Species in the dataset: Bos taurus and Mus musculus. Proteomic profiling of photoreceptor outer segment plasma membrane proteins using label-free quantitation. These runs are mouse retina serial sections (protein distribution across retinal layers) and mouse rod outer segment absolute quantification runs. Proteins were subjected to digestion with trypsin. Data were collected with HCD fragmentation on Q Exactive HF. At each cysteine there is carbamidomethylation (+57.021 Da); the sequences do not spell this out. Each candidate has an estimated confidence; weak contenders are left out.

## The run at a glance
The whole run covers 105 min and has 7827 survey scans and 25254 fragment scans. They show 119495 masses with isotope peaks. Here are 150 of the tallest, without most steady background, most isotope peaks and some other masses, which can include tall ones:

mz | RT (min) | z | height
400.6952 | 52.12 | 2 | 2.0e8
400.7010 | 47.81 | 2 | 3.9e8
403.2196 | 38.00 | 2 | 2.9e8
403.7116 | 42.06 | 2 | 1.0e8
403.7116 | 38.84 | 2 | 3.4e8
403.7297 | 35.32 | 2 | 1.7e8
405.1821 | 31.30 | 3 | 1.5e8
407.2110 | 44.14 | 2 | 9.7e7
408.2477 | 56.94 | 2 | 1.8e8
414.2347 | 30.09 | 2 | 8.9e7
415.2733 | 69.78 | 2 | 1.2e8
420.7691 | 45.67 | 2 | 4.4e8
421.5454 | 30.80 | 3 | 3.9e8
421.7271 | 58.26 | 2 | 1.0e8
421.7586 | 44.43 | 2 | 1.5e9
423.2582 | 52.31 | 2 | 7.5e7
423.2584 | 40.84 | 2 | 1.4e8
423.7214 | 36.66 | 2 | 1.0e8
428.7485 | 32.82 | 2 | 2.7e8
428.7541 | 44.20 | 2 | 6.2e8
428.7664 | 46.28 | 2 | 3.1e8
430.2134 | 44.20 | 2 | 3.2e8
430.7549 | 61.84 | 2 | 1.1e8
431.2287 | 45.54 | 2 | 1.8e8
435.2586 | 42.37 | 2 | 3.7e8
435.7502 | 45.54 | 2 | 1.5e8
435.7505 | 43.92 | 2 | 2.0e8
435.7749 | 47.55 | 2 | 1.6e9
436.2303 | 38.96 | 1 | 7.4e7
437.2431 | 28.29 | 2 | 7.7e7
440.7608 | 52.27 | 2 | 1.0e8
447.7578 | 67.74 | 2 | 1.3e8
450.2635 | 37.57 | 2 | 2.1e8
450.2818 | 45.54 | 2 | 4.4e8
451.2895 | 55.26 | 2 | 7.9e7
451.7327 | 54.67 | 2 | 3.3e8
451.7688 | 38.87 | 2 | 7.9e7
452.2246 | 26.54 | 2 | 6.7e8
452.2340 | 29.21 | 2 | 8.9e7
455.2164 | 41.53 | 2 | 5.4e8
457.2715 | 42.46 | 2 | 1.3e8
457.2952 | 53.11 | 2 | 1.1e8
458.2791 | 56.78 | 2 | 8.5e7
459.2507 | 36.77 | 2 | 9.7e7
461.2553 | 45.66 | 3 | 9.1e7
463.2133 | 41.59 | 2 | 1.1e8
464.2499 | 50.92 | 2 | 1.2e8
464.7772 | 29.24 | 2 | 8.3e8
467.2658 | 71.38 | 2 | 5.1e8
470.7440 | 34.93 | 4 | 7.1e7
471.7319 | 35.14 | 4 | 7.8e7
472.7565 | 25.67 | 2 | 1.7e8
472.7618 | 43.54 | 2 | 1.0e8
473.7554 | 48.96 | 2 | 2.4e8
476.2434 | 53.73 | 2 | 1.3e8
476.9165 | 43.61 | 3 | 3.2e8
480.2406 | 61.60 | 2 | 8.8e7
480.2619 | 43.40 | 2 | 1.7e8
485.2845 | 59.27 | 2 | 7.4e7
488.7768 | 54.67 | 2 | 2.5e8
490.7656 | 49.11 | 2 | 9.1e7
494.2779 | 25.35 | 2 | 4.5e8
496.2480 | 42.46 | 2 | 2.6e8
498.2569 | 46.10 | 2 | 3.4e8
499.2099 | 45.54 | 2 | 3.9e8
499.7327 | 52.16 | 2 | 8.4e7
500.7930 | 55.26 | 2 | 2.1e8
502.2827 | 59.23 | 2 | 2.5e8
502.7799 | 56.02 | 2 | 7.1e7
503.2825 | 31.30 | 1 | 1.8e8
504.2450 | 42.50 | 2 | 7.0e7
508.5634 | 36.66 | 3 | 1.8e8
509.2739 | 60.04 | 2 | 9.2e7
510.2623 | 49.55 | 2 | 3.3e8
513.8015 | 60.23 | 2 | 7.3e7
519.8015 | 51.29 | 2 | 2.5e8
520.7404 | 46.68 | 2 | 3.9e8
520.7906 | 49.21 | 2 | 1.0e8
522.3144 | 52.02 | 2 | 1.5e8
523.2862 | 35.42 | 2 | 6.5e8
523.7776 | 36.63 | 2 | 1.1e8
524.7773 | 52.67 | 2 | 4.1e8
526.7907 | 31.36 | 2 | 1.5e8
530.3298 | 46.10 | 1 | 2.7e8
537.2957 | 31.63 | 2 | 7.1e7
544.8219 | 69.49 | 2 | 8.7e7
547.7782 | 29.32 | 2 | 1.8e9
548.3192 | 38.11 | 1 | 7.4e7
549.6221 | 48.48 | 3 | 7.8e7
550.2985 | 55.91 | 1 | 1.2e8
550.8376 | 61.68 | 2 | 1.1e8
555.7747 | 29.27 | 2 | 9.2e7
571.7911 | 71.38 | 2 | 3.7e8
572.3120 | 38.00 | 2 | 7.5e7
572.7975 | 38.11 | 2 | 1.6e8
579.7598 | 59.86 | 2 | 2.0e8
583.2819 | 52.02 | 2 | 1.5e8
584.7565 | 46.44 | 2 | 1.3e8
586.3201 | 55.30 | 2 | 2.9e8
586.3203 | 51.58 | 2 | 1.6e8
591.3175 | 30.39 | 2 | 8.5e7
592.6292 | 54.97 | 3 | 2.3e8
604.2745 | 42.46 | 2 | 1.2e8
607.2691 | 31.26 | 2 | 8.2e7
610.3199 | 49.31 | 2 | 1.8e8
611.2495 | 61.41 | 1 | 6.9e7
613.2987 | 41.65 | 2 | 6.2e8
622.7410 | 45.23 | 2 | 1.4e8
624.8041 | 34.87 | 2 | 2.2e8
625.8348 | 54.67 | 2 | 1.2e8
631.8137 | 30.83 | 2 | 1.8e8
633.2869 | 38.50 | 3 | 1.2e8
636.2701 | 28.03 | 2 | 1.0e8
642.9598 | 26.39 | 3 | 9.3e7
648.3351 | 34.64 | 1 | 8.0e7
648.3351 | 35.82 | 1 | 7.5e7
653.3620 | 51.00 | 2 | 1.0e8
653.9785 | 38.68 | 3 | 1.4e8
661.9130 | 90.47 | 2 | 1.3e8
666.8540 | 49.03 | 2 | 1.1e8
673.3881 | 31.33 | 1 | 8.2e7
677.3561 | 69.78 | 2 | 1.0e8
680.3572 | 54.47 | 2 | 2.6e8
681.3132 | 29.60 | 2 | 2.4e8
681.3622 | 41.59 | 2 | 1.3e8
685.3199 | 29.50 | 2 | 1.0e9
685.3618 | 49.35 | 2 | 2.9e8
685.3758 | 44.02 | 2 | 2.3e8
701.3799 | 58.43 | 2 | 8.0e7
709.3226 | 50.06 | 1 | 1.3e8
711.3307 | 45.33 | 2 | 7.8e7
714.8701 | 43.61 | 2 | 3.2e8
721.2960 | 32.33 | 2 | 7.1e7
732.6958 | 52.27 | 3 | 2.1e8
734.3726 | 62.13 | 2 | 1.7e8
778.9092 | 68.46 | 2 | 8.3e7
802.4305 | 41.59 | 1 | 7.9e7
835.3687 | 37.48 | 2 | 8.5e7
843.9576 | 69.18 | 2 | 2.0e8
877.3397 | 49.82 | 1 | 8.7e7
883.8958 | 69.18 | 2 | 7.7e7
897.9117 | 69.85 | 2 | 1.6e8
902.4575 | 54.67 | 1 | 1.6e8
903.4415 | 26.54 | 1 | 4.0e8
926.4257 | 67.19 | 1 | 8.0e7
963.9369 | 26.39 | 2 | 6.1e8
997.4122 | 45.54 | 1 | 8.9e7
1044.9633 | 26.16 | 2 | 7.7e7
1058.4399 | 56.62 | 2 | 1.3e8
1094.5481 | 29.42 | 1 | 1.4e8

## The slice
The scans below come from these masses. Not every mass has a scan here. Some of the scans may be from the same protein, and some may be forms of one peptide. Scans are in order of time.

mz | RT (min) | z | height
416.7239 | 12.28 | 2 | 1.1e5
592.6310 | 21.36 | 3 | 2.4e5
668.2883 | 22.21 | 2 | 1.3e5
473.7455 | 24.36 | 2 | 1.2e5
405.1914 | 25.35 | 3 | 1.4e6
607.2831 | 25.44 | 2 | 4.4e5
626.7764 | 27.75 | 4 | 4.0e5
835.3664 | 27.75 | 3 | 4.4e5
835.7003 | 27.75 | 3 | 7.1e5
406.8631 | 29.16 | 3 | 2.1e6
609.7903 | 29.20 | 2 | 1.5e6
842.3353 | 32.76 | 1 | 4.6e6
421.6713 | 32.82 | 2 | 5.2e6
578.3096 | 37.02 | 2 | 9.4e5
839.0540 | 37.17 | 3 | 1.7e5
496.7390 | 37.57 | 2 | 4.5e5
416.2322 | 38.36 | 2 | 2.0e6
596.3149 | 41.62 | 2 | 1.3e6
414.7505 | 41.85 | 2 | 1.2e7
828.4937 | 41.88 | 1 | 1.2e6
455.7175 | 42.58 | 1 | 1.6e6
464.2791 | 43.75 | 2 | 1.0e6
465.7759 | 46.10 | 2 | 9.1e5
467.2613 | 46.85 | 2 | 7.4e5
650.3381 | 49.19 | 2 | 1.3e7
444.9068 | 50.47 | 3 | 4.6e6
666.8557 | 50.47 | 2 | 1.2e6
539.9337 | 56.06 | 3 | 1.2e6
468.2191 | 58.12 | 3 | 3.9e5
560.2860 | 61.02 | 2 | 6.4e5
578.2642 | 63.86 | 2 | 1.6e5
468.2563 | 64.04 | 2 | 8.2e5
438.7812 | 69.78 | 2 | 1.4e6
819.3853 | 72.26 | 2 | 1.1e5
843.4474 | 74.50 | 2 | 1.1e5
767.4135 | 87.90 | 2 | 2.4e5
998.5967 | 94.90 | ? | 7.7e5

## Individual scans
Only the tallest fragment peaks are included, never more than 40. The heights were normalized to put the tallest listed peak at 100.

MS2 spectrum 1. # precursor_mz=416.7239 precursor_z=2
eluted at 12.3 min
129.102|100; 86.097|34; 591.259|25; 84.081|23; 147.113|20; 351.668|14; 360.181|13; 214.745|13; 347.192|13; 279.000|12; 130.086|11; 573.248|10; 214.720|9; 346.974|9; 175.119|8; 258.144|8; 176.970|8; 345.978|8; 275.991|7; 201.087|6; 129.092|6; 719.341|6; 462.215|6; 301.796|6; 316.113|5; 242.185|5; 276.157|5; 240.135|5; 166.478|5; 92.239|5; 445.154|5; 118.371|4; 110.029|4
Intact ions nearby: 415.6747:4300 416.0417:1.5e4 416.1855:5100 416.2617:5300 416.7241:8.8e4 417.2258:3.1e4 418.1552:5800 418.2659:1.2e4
Fragment matches: y1 147.113; y2 276.157; y3 347.192; y4 462.215; y5 591.259; y6^2 360.181; b2 242.185; y1-H2O 129.102; y1-NH3 130.086; y2-H2O 258.144; y5-H2O 573.248; y6-NH3^2 351.668; int(EDA) 316.113; int(EDAE) 445.154; imm K-NH3 84.081; imm L/I 86.097
Ranking: {"LKEDAEK": 0.90}

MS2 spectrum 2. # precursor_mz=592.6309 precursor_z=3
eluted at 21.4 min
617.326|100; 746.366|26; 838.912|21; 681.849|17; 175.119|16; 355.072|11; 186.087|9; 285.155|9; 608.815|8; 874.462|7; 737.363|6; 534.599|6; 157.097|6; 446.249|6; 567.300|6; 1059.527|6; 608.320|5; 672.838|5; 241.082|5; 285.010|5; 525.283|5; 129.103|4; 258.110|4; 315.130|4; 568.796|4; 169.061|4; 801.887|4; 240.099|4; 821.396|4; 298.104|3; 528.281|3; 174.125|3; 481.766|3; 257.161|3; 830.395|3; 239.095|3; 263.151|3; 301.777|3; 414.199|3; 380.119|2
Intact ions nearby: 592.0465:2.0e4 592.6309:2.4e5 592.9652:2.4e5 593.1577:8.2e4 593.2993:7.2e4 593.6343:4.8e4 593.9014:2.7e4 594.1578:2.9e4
Fragment matches: y1 175.119; y5 567.300; y8^2 446.249; y9^2 481.766; y10^2 525.283; y11^2 568.796; y12^2 617.326; y13^2 681.849; y14^2 746.366; y16^2 838.912; b2 157.097; b3 285.155; b4 414.199; y8-NH3 874.462; y12-H2O^2 608.320; y12-NH3^2 608.815; y13-H2O^2 672.838; y14-H2O^2 737.363; y15-NH3^2 801.887; y16-NH3^2 830.395; a2 129.103; a3 257.161; int(GQ) 186.087; int(QE-H2O) 240.099; int(QE) 258.110; int(GQE) 315.130
Ranking: {"VGQEEPSSAPARPASHR": 0.99}

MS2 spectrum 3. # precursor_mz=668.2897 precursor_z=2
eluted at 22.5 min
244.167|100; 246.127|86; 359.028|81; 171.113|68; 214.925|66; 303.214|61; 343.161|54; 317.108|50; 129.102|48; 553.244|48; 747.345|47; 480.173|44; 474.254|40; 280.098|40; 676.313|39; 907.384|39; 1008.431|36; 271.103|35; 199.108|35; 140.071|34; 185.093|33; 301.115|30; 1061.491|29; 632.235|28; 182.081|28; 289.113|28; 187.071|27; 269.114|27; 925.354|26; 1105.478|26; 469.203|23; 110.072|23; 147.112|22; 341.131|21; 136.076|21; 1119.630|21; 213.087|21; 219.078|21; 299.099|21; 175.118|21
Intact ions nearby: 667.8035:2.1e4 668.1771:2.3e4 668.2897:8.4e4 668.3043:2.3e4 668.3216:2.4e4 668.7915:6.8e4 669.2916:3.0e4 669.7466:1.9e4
Fragment matches: y1 147.112; y2 244.167; y4 474.254; y6 676.313; y7 747.345; y8 907.384; y9 1008.431; y10 1105.478; y10^2 553.244; y1-H2O 129.102; b2-H2O 213.087; int(PTCASD) 632.235
Ranking: {"ETPTCASDTEPK": 0.99}

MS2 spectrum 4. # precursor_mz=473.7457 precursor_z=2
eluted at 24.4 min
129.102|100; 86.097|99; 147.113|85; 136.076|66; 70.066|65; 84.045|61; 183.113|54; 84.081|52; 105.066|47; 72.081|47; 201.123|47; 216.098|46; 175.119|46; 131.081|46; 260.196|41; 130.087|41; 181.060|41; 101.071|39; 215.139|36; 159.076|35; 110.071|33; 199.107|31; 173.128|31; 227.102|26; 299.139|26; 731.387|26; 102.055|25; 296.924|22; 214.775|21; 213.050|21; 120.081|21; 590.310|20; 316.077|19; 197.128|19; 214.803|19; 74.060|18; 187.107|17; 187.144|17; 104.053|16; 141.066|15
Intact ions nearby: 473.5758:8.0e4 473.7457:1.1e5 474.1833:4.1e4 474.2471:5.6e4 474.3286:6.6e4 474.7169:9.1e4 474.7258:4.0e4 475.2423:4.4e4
Fragment matches: y1 147.113; y7 731.387; b2 216.098; y1-H2O 129.102; y1-NH3 130.087; y2-NH3 187.107; imm P 70.066; imm T 74.060; imm E-H2O 84.045; imm K-NH3 84.081; imm L/I 86.097; imm Q 101.071; imm E 102.055
Ranking: {"SQPELSTGK": 0.85}

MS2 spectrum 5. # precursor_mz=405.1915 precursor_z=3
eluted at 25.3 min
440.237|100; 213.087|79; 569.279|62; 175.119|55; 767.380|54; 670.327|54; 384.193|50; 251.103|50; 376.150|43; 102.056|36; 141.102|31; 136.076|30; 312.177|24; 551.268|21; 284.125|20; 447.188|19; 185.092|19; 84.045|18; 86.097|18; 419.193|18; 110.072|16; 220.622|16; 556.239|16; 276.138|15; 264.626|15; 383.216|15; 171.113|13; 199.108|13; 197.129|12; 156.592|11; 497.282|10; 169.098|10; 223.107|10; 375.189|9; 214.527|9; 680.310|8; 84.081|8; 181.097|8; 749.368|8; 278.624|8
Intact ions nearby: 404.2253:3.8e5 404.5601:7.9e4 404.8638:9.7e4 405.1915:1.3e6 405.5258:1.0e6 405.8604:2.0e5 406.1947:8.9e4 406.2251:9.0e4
Fragment matches: y1 175.119; y2 312.177; y2^2 156.592; y3 383.216; y4 440.237; y4^2 220.622; y5 569.279; y6 670.327; y7 767.380; y7^2 384.193; b2 169.098; b3 284.125; b4 447.188; y5-H2O 551.268; y5-H2O^2 276.138; y7-H2O 749.368; y7-H2O^2 375.189; a2 141.102; a4 419.193; int(PT-CO) 171.113; int(PT-H2O) 181.097; int(PD-CO) 185.092; int(PT) 199.108; int(PD) 213.087; int(PDY) 376.150; imm E-H2O 84.045; imm E 102.056; imm H 110.072; imm Y 136.076
Ranking: {"APDYPTEGAHR": 0.99}

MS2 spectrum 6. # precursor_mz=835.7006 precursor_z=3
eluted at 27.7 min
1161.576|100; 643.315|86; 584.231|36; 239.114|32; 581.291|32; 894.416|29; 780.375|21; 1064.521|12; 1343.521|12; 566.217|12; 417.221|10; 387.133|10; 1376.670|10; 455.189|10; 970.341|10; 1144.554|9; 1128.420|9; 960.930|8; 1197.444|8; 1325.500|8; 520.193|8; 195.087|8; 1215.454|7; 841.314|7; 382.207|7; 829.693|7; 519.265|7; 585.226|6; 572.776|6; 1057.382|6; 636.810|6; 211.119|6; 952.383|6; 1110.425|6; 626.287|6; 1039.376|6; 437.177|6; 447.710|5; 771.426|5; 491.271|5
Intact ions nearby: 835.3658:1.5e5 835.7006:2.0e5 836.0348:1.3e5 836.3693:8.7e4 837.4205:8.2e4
Fragment matches: y3 417.221; y5 643.315; y6 780.375; y7 894.416; y7^2 447.710; y9 1064.521; y10 1161.576; y10^2 581.291; y12 1376.670; y17^2 960.930; b2 239.114; b4 455.189; b5 584.231; b7 841.314; b9 1057.382; b10 1128.420; b11 1215.454; b12 1343.521; y5-NH3 626.287; y10-NH3 1144.554; y10-NH3^2 572.776; y11-NH3^2 636.810; b4-H2O 437.177; b5-H2O 566.217; b9-H2O 1039.376; b9-H2O^2 520.193; b10-H2O 1110.425; b11-H2O 1197.444; b12-H2O 1325.500; a2 211.119; precursor-NH3^3 829.693; int(PGIN) 382.207; int(EPC) 387.133; int(PGINH) 519.265
Ranking: {"HTTDEPCESASQPGINHPENQR selected as M+1": 0.99}

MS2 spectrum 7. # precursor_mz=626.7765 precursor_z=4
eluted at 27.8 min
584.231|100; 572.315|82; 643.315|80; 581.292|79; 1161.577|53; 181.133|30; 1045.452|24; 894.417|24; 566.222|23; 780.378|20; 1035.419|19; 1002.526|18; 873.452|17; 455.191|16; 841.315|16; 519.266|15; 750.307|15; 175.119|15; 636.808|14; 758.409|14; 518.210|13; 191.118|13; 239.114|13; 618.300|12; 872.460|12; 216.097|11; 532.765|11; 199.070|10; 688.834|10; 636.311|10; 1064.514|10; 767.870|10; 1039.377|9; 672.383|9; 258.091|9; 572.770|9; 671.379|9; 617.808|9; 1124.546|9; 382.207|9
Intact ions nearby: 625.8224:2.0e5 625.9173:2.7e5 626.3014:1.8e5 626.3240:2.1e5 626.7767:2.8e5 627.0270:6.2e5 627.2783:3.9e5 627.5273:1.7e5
Fragment matches: y1 175.119; y5 643.315; y6 780.378; y7 894.417; y9 1064.514; y9^2 532.765; y10 1161.577; y10^2 581.292; y12^2 688.834; y14^2 767.870; b2 239.114; b4 455.191; b5 584.231; b7 841.315; y11-H2O^2 636.311; y11-NH3^2 636.808; b5-H2O 566.222; b9-H2O 1039.377; int(SQ) 216.097; int(PC) 258.091; int(PGIN) 382.207; int(PGINH) 519.266
Ranking: {"HTTDEPCESASQPGINHPENQR": 0.99}

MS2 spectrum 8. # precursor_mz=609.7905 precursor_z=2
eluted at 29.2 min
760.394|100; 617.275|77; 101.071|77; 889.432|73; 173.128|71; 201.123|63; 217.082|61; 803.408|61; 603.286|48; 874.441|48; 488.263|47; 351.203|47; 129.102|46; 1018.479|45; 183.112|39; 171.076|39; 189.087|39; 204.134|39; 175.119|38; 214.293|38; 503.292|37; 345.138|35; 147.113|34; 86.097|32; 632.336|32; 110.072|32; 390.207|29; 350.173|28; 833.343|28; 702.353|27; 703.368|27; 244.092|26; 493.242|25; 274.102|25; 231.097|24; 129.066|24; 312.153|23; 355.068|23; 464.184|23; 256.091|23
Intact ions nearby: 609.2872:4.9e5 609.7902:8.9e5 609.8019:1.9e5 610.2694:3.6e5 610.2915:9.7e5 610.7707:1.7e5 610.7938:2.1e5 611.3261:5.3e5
Fragment matches: y1 147.113; y2 204.134; y3 351.203; y4 488.263; y5 603.286; y6 702.353; y7 803.408; y8 874.441; b2 217.082; b3 345.138; y1-H2O 129.102; y9-NH3^2 493.242; a2 189.087; imm Q 101.071; imm H 110.072
Ranking: {"TDQATVDHFGK": 0.99}

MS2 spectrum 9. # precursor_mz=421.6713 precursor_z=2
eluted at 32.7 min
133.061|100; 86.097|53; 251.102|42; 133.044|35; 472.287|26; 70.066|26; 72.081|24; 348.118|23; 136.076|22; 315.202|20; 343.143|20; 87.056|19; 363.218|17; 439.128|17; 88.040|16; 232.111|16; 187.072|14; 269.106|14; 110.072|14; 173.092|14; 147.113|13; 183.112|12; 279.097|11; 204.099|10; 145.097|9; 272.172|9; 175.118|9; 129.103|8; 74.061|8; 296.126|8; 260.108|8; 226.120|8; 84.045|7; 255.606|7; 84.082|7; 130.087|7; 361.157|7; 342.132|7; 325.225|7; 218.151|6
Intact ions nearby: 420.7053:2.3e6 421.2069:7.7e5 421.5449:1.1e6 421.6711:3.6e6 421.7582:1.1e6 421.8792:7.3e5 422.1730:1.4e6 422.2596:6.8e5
Fragment matches: y1 133.061; y2 204.099; b2 279.097; b3 439.128; y2-NH3 187.072; a1 88.040; a2 251.102; int(CVT-H2O) 343.143; int(CVT) 361.157; imm V 72.081; imm T 74.061; imm N 87.056; imm C(cam) 133.044; imm Y 136.076
Ranking: {"DYCVTAN": 0.85}

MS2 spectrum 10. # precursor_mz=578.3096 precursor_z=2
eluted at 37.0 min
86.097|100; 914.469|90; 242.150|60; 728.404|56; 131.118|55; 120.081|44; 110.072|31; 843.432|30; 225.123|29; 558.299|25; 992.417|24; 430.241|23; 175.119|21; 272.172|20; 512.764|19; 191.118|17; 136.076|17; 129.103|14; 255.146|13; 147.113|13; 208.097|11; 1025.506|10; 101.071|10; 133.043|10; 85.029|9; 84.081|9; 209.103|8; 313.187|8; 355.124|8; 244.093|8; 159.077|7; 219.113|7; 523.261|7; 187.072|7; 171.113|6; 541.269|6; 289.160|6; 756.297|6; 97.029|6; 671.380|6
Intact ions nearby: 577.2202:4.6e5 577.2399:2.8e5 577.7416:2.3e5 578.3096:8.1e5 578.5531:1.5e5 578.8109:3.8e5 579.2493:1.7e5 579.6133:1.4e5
Fragment matches: y1 175.119; y2 272.172; y4 430.241; y5 558.299; y6 671.380; y7 728.404; y8 843.432; y9 914.469; b2 242.150; b3 313.187; y2-NH3 255.146; y5-NH3 541.269; y10-NH3 1025.506; y10-H2O^2 512.764; b2-NH3 225.123; int(GT) 159.077; int(GL) 171.113; int(AD) 187.072; int(ADG) 244.093; imm L/I 86.097; imm Q 101.071
Ranking: {"LQADGLQGTPR": 0.99}

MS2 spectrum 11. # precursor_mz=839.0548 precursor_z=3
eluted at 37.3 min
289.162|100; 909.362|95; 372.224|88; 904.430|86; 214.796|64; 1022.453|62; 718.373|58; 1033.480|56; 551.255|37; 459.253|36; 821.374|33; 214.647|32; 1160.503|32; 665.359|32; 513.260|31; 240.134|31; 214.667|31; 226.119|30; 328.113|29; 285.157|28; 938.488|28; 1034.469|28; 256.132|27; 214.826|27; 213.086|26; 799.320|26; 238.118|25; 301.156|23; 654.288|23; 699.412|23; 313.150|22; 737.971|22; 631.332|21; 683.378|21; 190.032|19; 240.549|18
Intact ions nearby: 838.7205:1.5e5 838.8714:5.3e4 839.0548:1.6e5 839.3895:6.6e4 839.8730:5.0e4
Fragment matches: y3 372.224; y4 459.253; y6 631.332; y7 718.373; y9 904.430; y10 1033.480; b6 683.378; b9 938.488; b2-H2O 240.134; b4-H2O^2 226.119; b6-H2O 665.359; int(PNT) 313.150; int(PDD) 328.113
Ranking: {"EKPNTLPSAPDDSEEGESATSPQK selected as M+1": 0.90}

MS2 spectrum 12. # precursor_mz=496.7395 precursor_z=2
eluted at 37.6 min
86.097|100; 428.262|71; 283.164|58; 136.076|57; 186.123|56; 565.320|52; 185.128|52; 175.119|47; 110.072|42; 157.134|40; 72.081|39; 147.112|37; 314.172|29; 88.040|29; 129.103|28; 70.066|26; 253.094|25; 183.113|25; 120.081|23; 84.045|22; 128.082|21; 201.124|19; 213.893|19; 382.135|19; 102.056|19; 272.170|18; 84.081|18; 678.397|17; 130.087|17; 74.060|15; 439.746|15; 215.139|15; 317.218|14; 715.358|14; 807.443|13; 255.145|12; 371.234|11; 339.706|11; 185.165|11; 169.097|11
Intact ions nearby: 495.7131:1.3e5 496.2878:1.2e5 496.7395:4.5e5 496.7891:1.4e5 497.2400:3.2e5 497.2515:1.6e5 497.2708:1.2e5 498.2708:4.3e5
Fragment matches: y1 147.112; y3 317.218; y1-H2O 129.103; y1-NH3 130.087; y7-CH4SO 715.358; a2 186.123; imm V 72.081; imm E-H2O 84.045; imm K-NH3 84.081; imm L/I 86.097; imm D 88.040; imm E 102.056
Ranking: {"NVM[Oxidation]EADGIK": 0.90}

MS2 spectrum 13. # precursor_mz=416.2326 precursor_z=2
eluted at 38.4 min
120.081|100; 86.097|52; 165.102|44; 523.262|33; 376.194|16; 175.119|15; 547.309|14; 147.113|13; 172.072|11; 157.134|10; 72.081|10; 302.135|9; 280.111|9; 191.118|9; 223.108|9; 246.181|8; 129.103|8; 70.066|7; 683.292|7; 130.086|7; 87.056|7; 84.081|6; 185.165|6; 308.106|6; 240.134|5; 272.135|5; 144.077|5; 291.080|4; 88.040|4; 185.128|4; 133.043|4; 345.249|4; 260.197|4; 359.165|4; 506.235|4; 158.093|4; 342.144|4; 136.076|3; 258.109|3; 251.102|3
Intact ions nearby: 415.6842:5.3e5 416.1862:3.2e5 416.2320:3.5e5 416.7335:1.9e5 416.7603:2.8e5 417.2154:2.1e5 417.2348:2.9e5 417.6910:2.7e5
Fragment matches: y1 147.113; y2 246.181; y3 345.249; y5 547.309; b2 172.072; y1-H2O 129.103; y1-NH3 130.086; a1 87.056; a2 144.077; int(SDV) 302.135; imm V 72.081; imm K-NH3 84.081; imm L/I 86.097; imm D 88.040
Ranking: {"NGISDVVK": 0.85}

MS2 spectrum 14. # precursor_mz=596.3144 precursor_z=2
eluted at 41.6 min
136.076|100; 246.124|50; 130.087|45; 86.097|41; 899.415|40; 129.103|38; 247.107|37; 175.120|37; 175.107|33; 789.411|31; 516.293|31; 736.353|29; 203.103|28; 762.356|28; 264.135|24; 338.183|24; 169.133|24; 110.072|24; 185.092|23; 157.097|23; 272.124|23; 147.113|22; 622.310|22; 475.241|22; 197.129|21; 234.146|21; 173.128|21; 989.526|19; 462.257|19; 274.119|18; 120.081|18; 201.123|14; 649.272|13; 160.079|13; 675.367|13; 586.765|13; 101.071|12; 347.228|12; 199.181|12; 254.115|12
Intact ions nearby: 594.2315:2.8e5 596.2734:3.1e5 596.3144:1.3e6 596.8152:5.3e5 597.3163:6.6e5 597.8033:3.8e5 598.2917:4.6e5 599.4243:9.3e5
Fragment matches: y1 147.113; y2 234.146; y3 347.228; y4 462.257; y6 675.367; y6^2 338.183; y7 789.411; y9 989.526; b2 203.103; y1-H2O 129.103; y1-NH3 130.087; b2-H2O 185.092; b3-H2O 272.124; a2 175.107; imm L/I 86.097
Ranking: {"TTSLNNVDLSK": 0.99}
Further peaks fit a co-eluting peptide: QYYNFHYR, charge 2, m/z 595.77; its peaks: y1 175.120; y3 475.241; y4 622.310; y5 736.353; y6 899.415

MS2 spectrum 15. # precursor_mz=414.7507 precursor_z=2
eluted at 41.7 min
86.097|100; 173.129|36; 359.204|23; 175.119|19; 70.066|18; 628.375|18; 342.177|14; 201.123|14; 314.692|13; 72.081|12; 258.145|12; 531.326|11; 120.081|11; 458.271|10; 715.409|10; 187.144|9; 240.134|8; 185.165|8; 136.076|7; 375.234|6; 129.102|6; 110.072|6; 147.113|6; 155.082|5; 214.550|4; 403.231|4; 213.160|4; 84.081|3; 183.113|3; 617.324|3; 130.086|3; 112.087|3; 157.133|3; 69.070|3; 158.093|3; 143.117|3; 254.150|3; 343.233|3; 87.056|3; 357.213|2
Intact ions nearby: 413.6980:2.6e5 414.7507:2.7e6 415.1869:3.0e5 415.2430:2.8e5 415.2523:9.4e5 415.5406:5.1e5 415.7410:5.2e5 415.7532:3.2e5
Fragment matches: y1 175.119; y3 359.204; y4 458.271; y6 628.375; y6^2 314.692; y7 715.409; b2 201.123; b3 258.145; y1-NH3 158.093; y3-NH3 342.177; b2-H2O 183.113; b3-H2O 240.134; a2 173.129; int(LV-CO) 185.165; int(LV) 213.160; int(SGLV) 357.213; imm P 70.066; imm V 72.081; imm L/I 86.097; imm R-NH3 112.087
Ranking: {"ISGLVPSR": 0.98}

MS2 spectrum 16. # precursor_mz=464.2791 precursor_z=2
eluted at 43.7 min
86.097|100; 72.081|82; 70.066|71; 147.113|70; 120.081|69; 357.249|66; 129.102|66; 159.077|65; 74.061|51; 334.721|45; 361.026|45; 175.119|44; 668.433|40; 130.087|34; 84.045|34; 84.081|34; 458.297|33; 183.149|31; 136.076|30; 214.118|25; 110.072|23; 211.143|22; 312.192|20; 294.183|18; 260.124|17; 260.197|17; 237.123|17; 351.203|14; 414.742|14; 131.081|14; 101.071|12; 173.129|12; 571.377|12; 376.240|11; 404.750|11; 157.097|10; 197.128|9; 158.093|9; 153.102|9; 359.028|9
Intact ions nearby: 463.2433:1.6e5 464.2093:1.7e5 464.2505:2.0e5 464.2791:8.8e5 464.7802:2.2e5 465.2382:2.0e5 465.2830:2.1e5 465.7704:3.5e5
Fragment matches: y1 147.113; y2 260.197; y3 357.249; y4 458.297; y5 571.377; y6 668.433; y6^2 334.721; b2 159.077; b3 260.124; y1-H2O 129.102; y1-NH3 130.087; y7-H2O^2 376.240; y8-H2O^2 404.750; a1 74.061; a2 131.081; int(PI-CO) 183.149; int(PI) 211.143; int(TPI-H2O) 294.183; int(TPI) 312.192; imm P 70.066; imm K-NH3 84.081; imm L/I 86.097
Ranking: {"TGTPITPLK": 0.99}

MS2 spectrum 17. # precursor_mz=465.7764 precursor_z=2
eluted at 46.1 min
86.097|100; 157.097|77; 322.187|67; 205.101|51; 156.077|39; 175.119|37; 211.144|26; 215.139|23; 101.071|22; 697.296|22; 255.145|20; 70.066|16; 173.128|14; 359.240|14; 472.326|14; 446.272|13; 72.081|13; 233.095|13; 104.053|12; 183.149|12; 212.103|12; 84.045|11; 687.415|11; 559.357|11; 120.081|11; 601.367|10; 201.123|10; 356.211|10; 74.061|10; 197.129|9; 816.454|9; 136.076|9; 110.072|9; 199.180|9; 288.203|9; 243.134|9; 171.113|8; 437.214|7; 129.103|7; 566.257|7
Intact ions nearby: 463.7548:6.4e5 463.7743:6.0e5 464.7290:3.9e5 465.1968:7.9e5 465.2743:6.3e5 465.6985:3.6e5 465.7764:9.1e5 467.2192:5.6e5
Fragment matches: y1 175.119; y2 288.203; y3 359.240; y4 472.326; y5 601.367; y7 816.454; b2 201.123; y6-H2O^2 356.211; a2 173.128; imm E-H2O 84.045; imm L/I 86.097; imm Q 101.071
Ranking: {"LSQELALR selected as M+1": 0.99}

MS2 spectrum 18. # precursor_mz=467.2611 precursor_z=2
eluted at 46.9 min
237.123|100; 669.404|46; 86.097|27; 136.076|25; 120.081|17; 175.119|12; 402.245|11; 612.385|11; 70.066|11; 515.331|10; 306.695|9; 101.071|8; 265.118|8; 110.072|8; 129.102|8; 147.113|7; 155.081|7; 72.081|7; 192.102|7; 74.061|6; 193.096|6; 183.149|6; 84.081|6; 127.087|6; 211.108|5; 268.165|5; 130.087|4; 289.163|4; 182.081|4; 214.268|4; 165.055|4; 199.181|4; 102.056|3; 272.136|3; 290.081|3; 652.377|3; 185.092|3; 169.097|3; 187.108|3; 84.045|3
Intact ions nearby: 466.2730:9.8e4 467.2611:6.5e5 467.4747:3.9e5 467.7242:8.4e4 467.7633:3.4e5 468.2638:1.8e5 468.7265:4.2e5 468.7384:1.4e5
Fragment matches: y1 175.119; y2 289.163; y3 402.245; y4 515.331; y5 612.385; y5^2 306.695; y6 669.404; b2 265.118; y2-NH3 272.136; y6-NH3 652.377; a1 74.061; a2 237.123; int(GP-CO) 127.087; int(GP) 155.081; int(GPL) 268.165; imm P 70.066; imm L/I 86.097; imm Y 136.076
Ranking: {"TYGPLLNR": 0.99}

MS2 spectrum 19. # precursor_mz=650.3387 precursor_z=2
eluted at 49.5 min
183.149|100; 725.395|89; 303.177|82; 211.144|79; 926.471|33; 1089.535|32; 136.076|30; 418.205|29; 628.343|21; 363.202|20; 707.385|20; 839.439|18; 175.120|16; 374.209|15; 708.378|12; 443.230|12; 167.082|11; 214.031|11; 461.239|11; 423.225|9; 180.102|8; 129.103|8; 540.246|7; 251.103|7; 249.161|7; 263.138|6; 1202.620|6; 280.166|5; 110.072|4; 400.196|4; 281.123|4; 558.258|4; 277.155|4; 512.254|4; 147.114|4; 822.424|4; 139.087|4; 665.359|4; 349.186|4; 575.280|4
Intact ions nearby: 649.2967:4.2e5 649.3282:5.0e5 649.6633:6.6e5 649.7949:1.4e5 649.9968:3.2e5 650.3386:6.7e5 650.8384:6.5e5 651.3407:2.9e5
Fragment matches: none
Ranking: unidentified

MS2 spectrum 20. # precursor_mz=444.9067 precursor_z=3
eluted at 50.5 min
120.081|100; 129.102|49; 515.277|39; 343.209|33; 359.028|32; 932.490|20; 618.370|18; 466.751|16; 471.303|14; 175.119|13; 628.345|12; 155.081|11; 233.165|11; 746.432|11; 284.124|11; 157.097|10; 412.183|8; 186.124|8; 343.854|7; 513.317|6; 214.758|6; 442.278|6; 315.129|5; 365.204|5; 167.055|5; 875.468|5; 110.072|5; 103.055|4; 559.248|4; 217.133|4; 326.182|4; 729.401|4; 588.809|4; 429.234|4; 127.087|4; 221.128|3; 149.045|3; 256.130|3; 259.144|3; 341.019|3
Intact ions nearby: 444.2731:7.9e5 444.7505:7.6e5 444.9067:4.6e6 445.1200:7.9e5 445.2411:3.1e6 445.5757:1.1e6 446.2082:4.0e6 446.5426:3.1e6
Fragment matches: y1 175.119; y3 343.209; y4 471.303; y5 618.370; y6 746.432; y7 875.468; y8 932.490; y8^2 466.751; y9^2 515.277; y9^3 343.854; y10^2 588.809; b2 157.097; y3-NH3 326.182; y6-NH3 729.401; y6-NH3^2 365.204; y7-H2O^2 429.234; a2 129.102; int(PG-CO) 127.087; int(PG) 155.081; int(PGE) 284.124; int(GEQ) 315.129; int(PGEQ) 412.183; int(PGEQF) 559.248; imm F 120.081
Ranking: {"GVFPGEQFKPAR": 0.99}

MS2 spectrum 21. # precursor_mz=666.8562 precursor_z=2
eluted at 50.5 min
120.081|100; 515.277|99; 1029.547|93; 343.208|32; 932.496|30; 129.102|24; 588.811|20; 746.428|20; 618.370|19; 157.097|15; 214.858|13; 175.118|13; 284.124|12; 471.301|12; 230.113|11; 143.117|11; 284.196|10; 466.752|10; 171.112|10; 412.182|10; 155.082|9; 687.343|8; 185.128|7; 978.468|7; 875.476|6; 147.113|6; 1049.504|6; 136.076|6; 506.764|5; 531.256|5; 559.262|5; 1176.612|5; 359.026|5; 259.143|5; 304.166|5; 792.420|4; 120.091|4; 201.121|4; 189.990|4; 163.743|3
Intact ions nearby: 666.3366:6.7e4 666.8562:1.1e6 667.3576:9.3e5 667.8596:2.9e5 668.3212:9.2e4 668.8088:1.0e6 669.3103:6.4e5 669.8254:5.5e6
Same neutral mass as scan 20, in a different charge state and at about the same time. Recurring here: scan 20's y4, y5, y6, y7, y8, y8^2, y9^2 and y10^2.
Fragment matches: y1 175.118; y3 343.208; y4 471.301; y5 618.370; y6 746.428; y7 875.476; y8 932.496; y8^2 466.752; y9 1029.547; y9^2 515.277; y10 1176.612; y10^2 588.811; b2 157.097; b3 304.166; y9-NH3^2 506.764; a2 129.102; int(PG) 155.082; int(PGE) 284.124; int(PGEQ) 412.182; int(PGEQFK) 687.343; imm F 120.081
Ranking: {"GVFPGEQFKPAR": 0.99}

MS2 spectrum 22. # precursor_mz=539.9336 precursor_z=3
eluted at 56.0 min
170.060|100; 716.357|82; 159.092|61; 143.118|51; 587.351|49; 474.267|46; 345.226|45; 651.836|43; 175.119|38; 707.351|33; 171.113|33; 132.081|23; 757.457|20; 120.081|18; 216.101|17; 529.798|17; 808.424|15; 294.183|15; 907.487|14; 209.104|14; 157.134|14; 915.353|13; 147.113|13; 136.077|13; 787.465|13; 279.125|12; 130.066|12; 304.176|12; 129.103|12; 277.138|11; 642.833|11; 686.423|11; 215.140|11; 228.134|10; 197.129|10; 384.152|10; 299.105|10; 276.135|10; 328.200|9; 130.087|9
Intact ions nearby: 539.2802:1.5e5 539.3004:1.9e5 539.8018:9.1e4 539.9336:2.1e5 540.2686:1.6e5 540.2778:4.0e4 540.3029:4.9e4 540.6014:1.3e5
Fragment matches: y1 175.119; y3 345.226; y4 474.267; y5 587.351; y5^2 294.183; y6 686.423; y7 787.465; y9^2 529.798; y11^2 651.836; y12^2 716.357; y3-NH3 328.200; y11-H2O^2 642.833; y12-H2O^2 707.351; b7-NH3 915.353; int(GL-CO) 143.118; int(GL) 171.113; imm W 159.092
Ranking: {"WEEDRDTVIEGLR": 0.99}

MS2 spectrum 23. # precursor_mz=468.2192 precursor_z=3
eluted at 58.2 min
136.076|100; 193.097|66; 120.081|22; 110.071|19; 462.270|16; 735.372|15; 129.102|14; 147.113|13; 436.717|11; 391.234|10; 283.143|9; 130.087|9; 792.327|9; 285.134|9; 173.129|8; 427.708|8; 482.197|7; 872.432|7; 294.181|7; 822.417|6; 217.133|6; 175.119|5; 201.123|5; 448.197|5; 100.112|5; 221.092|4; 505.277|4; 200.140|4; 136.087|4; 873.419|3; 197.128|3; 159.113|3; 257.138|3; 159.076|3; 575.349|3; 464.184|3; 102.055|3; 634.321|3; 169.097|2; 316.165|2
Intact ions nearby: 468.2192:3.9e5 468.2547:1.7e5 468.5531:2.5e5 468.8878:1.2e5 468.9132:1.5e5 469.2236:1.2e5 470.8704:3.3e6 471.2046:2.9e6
Fragment matches: y1 147.113; y2 294.181; y3 391.234; y4 505.277; y5 634.321; y6 735.372; y7 872.432; y7^2 436.717; b2 221.092; y1-H2O 129.102; y1-NH3 130.087; y7-H2O^2 427.708; a2 193.097; int(FH-CO) 257.138; int(FH) 285.134; int(YFH) 448.197; int(HTEN) 482.197; imm E 102.055; imm H 110.071; imm F 120.081; imm Y 136.076
Ranking: {"GYYFHTENPFK": 0.99}

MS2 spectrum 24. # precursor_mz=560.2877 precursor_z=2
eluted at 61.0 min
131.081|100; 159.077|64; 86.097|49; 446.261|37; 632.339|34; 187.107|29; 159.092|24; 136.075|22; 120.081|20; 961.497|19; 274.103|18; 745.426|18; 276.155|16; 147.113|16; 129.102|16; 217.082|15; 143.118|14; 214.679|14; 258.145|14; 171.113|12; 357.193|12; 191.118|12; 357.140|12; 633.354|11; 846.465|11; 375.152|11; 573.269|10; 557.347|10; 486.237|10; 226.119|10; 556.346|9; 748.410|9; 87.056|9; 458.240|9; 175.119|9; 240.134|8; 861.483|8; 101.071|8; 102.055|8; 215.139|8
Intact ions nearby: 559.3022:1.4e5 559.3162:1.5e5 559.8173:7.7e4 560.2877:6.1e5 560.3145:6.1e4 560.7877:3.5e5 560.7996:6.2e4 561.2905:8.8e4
Fragment matches: y1 147.113; y2 276.155; y4 446.261; y5 632.339; y6 745.426; y7 846.465; y8 961.497; b2 159.077; b3 274.103; b4 375.152; y1-H2O 129.102; y2-H2O 258.145; b4-H2O 357.140; a2 131.081; int(GI-CO) 143.118; int(GI) 171.113; int(TL) 215.139; int(DT) 217.082; int(LWG) 357.193; int(TLWG) 458.240; int(WGIQ[Deamidated]) 486.237; imm L/I 86.097; imm W 159.092
Ranking: {"SADTLWGIQ[Deamidated]K": 0.99}

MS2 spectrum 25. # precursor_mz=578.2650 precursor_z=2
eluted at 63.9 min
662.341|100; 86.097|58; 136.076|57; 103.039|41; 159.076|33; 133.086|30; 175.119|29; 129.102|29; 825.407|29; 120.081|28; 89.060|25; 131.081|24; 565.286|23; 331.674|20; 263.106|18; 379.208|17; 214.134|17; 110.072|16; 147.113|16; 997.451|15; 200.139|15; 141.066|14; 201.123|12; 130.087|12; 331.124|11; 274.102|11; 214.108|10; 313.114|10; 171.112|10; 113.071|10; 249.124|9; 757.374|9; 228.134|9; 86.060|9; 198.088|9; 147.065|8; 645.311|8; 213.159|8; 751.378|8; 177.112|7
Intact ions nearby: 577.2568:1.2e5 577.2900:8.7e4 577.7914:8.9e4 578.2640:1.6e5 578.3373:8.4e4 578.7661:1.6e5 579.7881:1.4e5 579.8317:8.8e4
Fragment matches: y1 175.119; y3 379.208; y4 565.286; y5 662.341; y5^2 331.674; y6 825.407; y8 997.451; b2 159.076; b4 331.124; y5-NH3 645.311; b2-H2O 141.066; b3-H2O 198.088; b4-H2O 313.114; a2 131.081; int(TGD) 274.102; imm F 120.081; imm Y 136.076
Ranking: {"GTGDYPWGFR": 0.99}

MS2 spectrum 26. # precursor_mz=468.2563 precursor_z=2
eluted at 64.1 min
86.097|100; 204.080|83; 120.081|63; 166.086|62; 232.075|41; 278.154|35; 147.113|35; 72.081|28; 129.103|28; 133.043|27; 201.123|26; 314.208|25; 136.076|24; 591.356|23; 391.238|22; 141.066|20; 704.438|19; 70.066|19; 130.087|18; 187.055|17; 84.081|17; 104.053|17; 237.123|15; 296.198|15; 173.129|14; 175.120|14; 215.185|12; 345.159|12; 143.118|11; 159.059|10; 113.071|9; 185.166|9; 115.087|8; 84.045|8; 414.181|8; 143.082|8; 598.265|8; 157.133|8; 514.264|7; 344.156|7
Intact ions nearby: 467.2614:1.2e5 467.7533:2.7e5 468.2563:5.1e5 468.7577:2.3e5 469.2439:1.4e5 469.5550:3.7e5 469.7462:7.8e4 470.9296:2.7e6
Fragment matches: y1 147.113; y2 278.154; y3 391.238; y5 591.356; y6 704.438; b2 232.075; b3 345.159; y1-H2O 129.103; y1-NH3 130.087; b4-H2O 414.181; a1 133.043; a2 204.080; int(IS-CO) 173.129; int(IS) 201.123; int(ISI-H2O) 296.198; int(ISI) 314.208; imm K-NH3 84.081; imm L/I 86.097; imm M 104.053
Ranking: {"CAISILMK": 0.98}

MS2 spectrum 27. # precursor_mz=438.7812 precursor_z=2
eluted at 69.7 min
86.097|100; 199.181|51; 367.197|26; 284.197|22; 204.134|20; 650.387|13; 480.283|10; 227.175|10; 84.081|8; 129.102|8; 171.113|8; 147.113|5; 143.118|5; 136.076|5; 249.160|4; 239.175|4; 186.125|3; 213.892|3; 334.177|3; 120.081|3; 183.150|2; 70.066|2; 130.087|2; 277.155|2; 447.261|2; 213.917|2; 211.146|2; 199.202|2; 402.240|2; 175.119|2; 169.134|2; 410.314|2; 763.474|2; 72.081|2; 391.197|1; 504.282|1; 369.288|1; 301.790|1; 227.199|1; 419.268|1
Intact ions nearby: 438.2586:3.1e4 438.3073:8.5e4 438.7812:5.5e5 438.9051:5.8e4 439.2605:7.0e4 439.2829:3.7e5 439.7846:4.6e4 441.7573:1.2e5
Fragment matches: y1 147.113; y2 204.134; y3 367.197; y4 480.283; y6 650.387; y7 763.474; b2 227.175; b3 284.197; y1-H2O 129.102; y1-NH3 130.087; y2-H2O 186.125; a2 199.181; int(LG-CO) 143.118; int(LG) 171.113; int(LY-CO) 249.160; int(LY) 277.155; int(LYG) 334.177; int(GILY) 447.261; imm K-NH3 84.081; imm L/I 86.097; imm Y 136.076
Ranking: {"LLGILYGK": 0.99}

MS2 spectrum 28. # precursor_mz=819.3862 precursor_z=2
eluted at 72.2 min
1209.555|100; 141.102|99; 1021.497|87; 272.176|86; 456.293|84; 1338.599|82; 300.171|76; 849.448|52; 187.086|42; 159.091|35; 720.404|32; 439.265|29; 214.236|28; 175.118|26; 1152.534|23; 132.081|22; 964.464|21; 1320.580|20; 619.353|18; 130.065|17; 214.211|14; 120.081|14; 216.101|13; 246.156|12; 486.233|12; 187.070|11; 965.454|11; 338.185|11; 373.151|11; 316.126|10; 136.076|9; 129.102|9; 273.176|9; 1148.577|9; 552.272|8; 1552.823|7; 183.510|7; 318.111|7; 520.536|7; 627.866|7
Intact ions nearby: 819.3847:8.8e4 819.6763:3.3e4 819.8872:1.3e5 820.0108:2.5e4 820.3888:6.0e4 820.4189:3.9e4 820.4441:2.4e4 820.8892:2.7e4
Fragment matches: y1 175.118; y2 246.156; y4 456.293; y5 619.353; y6 720.404; y7 849.448; y8 964.464; y9 1021.497; y10 1152.534; y11 1209.555; y12 1338.599; b2 300.171; b4 486.233; y4-NH3 439.265; y12-H2O 1320.580; a2 272.176; int(EG) 187.070; int(EGM) 318.111; int(WEG) 373.151; imm Y 136.076; imm W 159.091
Ranking: {"LWEGMGDETYPLAR": 0.99}

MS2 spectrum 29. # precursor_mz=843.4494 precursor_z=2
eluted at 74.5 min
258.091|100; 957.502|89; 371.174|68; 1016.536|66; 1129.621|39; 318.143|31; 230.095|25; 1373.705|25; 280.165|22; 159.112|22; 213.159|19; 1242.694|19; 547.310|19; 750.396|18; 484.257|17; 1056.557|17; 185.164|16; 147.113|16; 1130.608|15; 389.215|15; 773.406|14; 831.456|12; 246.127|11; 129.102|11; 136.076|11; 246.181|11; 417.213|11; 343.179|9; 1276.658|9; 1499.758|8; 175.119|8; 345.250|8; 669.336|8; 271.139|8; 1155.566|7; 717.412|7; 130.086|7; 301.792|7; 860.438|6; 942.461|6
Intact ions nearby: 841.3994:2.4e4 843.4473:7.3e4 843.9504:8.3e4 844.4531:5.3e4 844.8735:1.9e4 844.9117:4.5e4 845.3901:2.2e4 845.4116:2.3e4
Relative to scan 13, the neutral mass is about 854.43 Da heavier. Recurring here: scan 13's y1, y2, y3 and y5.
Fragment matches: y1 147.113; y2 246.181; y3 345.250; y5 547.310; y7 717.412; y8 831.456; y10 1016.536; y11 1129.621; y12 1242.694; y14^2 750.396; y1-H2O 129.102; y1-NH3 130.086; a2 159.112; int(PCI) 371.174; int(PCIL) 484.257; int(PCILGQ) 669.336
Ranking: {"SVPCILGQNGISDVVK": 0.99}

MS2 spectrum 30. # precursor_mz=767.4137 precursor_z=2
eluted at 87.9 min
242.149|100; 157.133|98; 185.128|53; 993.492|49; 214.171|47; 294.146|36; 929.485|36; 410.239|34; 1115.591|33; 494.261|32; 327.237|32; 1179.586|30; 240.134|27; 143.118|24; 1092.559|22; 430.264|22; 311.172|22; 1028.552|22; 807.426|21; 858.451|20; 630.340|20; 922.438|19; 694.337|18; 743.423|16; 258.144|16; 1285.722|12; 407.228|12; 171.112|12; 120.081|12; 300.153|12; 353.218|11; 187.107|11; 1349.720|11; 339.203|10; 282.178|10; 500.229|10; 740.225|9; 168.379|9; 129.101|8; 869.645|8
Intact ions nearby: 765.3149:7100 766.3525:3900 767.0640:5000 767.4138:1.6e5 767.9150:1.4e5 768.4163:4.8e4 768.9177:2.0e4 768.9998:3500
Fragment matches: y2 294.146; y3 407.228; y4 494.261; y6 694.337; y7 807.426; y8 922.438; y9 993.492; y10 1092.559; y11 1179.586; y13 1349.720; b2 185.128; b3 242.149; y1-H2O 129.101; y4-CH4SO 430.264; y6-CH4SO 630.340; y7-CH4SO 743.423; y8-CH4SO 858.451; y9-CH4SO 929.485; y10-CH4SO 1028.552; y11-CH4SO 1115.591; a2 157.133; int(IG-CO) 143.118; int(IG) 171.112; int(SV) 187.107; int(GLS-H2O) 240.134; int(GLS) 258.144; int(ADL) 300.153
Ranking: {"AIGLSVADLAESIM[Oxidation]K": 0.99}

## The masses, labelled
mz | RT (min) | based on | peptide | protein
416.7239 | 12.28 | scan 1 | LKEDAEK | -
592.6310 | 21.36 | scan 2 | VGQEEPSSAPARPASHR | Cabp4
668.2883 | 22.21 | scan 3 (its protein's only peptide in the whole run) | ETPTCASDTEPK | Pcdh15 (rests on one peptide)
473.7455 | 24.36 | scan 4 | SQPELSTGK | Pex5l
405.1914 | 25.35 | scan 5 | APDYPTEGAHR | Nif3l1
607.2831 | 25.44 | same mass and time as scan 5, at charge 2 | APDYPTEGAHR | Nif3l1
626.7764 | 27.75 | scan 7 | HTTDEPCESASQPGINHPENQR | Pdzph1
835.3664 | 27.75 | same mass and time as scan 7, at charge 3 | HTTDEPCESASQPGINHPENQR | Pdzph1
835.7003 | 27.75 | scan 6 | HTTDEPCESASQPGINHPENQR selected as M+1 | Pdzph1
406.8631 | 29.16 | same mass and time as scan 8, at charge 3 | TDQATVDHFGK | Agpat3
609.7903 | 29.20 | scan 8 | TDQATVDHFGK | Agpat3
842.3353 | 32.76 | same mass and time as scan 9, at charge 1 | DYCVTAN | Ldha
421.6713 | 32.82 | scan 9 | DYCVTAN | Ldha
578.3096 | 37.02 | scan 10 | LQADGLQGTPR | Slc25a29
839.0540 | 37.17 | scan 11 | EKPNTLPSAPDDSEEGESATSPQK selected as M+1 | Pdzph1
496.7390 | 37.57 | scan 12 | NVM[Oxidation]EADGIK | Dgke
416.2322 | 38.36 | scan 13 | NGISDVVK | Ldha
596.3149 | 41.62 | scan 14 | TTSLNNVDLSK | Pdzph1
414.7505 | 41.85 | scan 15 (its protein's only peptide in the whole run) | ISGLVPSR | Tmem107 (rests on one peptide)
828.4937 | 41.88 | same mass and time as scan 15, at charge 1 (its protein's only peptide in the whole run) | ISGLVPSR | Tmem107 (rests on one peptide)
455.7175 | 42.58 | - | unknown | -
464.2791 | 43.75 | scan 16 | TGTPITPLK | Gorasp2
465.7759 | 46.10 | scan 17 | LSQELALR selected as M+1 | Pdzph1
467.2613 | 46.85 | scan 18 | TYGPLLNR | Cabp4
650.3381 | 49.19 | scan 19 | unknown | -
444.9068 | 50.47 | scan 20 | GVFPGEQFKPAR | Agpat3
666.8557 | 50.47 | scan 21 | GVFPGEQFKPAR | Agpat3
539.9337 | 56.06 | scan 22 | WEEDRDTVIEGLR | Agpat3
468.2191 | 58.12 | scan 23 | GYYFHTENPFK | Pex5l
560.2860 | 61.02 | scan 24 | SADTLWGIQ[Deamidated]K | Ldha (or a close relative)
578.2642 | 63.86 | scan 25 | GTGDYPWGFR | Pdzph1
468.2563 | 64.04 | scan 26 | CAISILMK | Ldha
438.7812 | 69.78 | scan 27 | LLGILYGK | Agpat3
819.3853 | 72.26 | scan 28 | LWEGMGDETYPLAR | Dgke
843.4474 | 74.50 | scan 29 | SVPCILGQNGISDVVK | Ldha
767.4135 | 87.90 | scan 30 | AIGLSVADLAESIM[Oxidation]K | Ldha
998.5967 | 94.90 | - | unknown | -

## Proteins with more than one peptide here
- Scans 2 and 18: 2 peptides of Calcium-binding protein 4 (Cabp4, Q8VHC5). These scans cover residues 74-90 and 107-114 of its 271 residues.
- Scans 4 and 23: 2 peptides of PEX5-related protein (Pex5l, Q8C437). These scans cover residues 157-165 and 255-265 of its 567 residues.
- Scans 6, 7, 11, 14, 17 and 25: 5 peptides of Uncharacterized protein (Pdzph1, Q8BGR1). These scans cover residues 264-285, 327-350, 380-390, 792-799 and 911-920 of its 1238 residues.
- Scans 8, 20, 21, 22 and 27: 4 peptides of 1-acyl-sn-glycerol-3-phosphate acyltransferase gamma (Agpat3, Q9D517). These scans cover residues 77-87, 148-160, 240-247 and 292-303 of its 376 residues.
- Scans 9, 13, 24, 26, 29 and 30: 6 peptides of L-lactate dehydrogenase A chain (Ldha, P06151). These scans cover residues 35-42, 82-88, 251-265, 290-305 and 319-328 of its 332 residues. 1 of the peptides could also come from a close relative.
- Scans 12 and 28: 2 peptides of Diacylglycerol kinase epsilon (Dgke, Q9R1C6). These scans cover residues 335-343 and 455-468 of its 564 residues.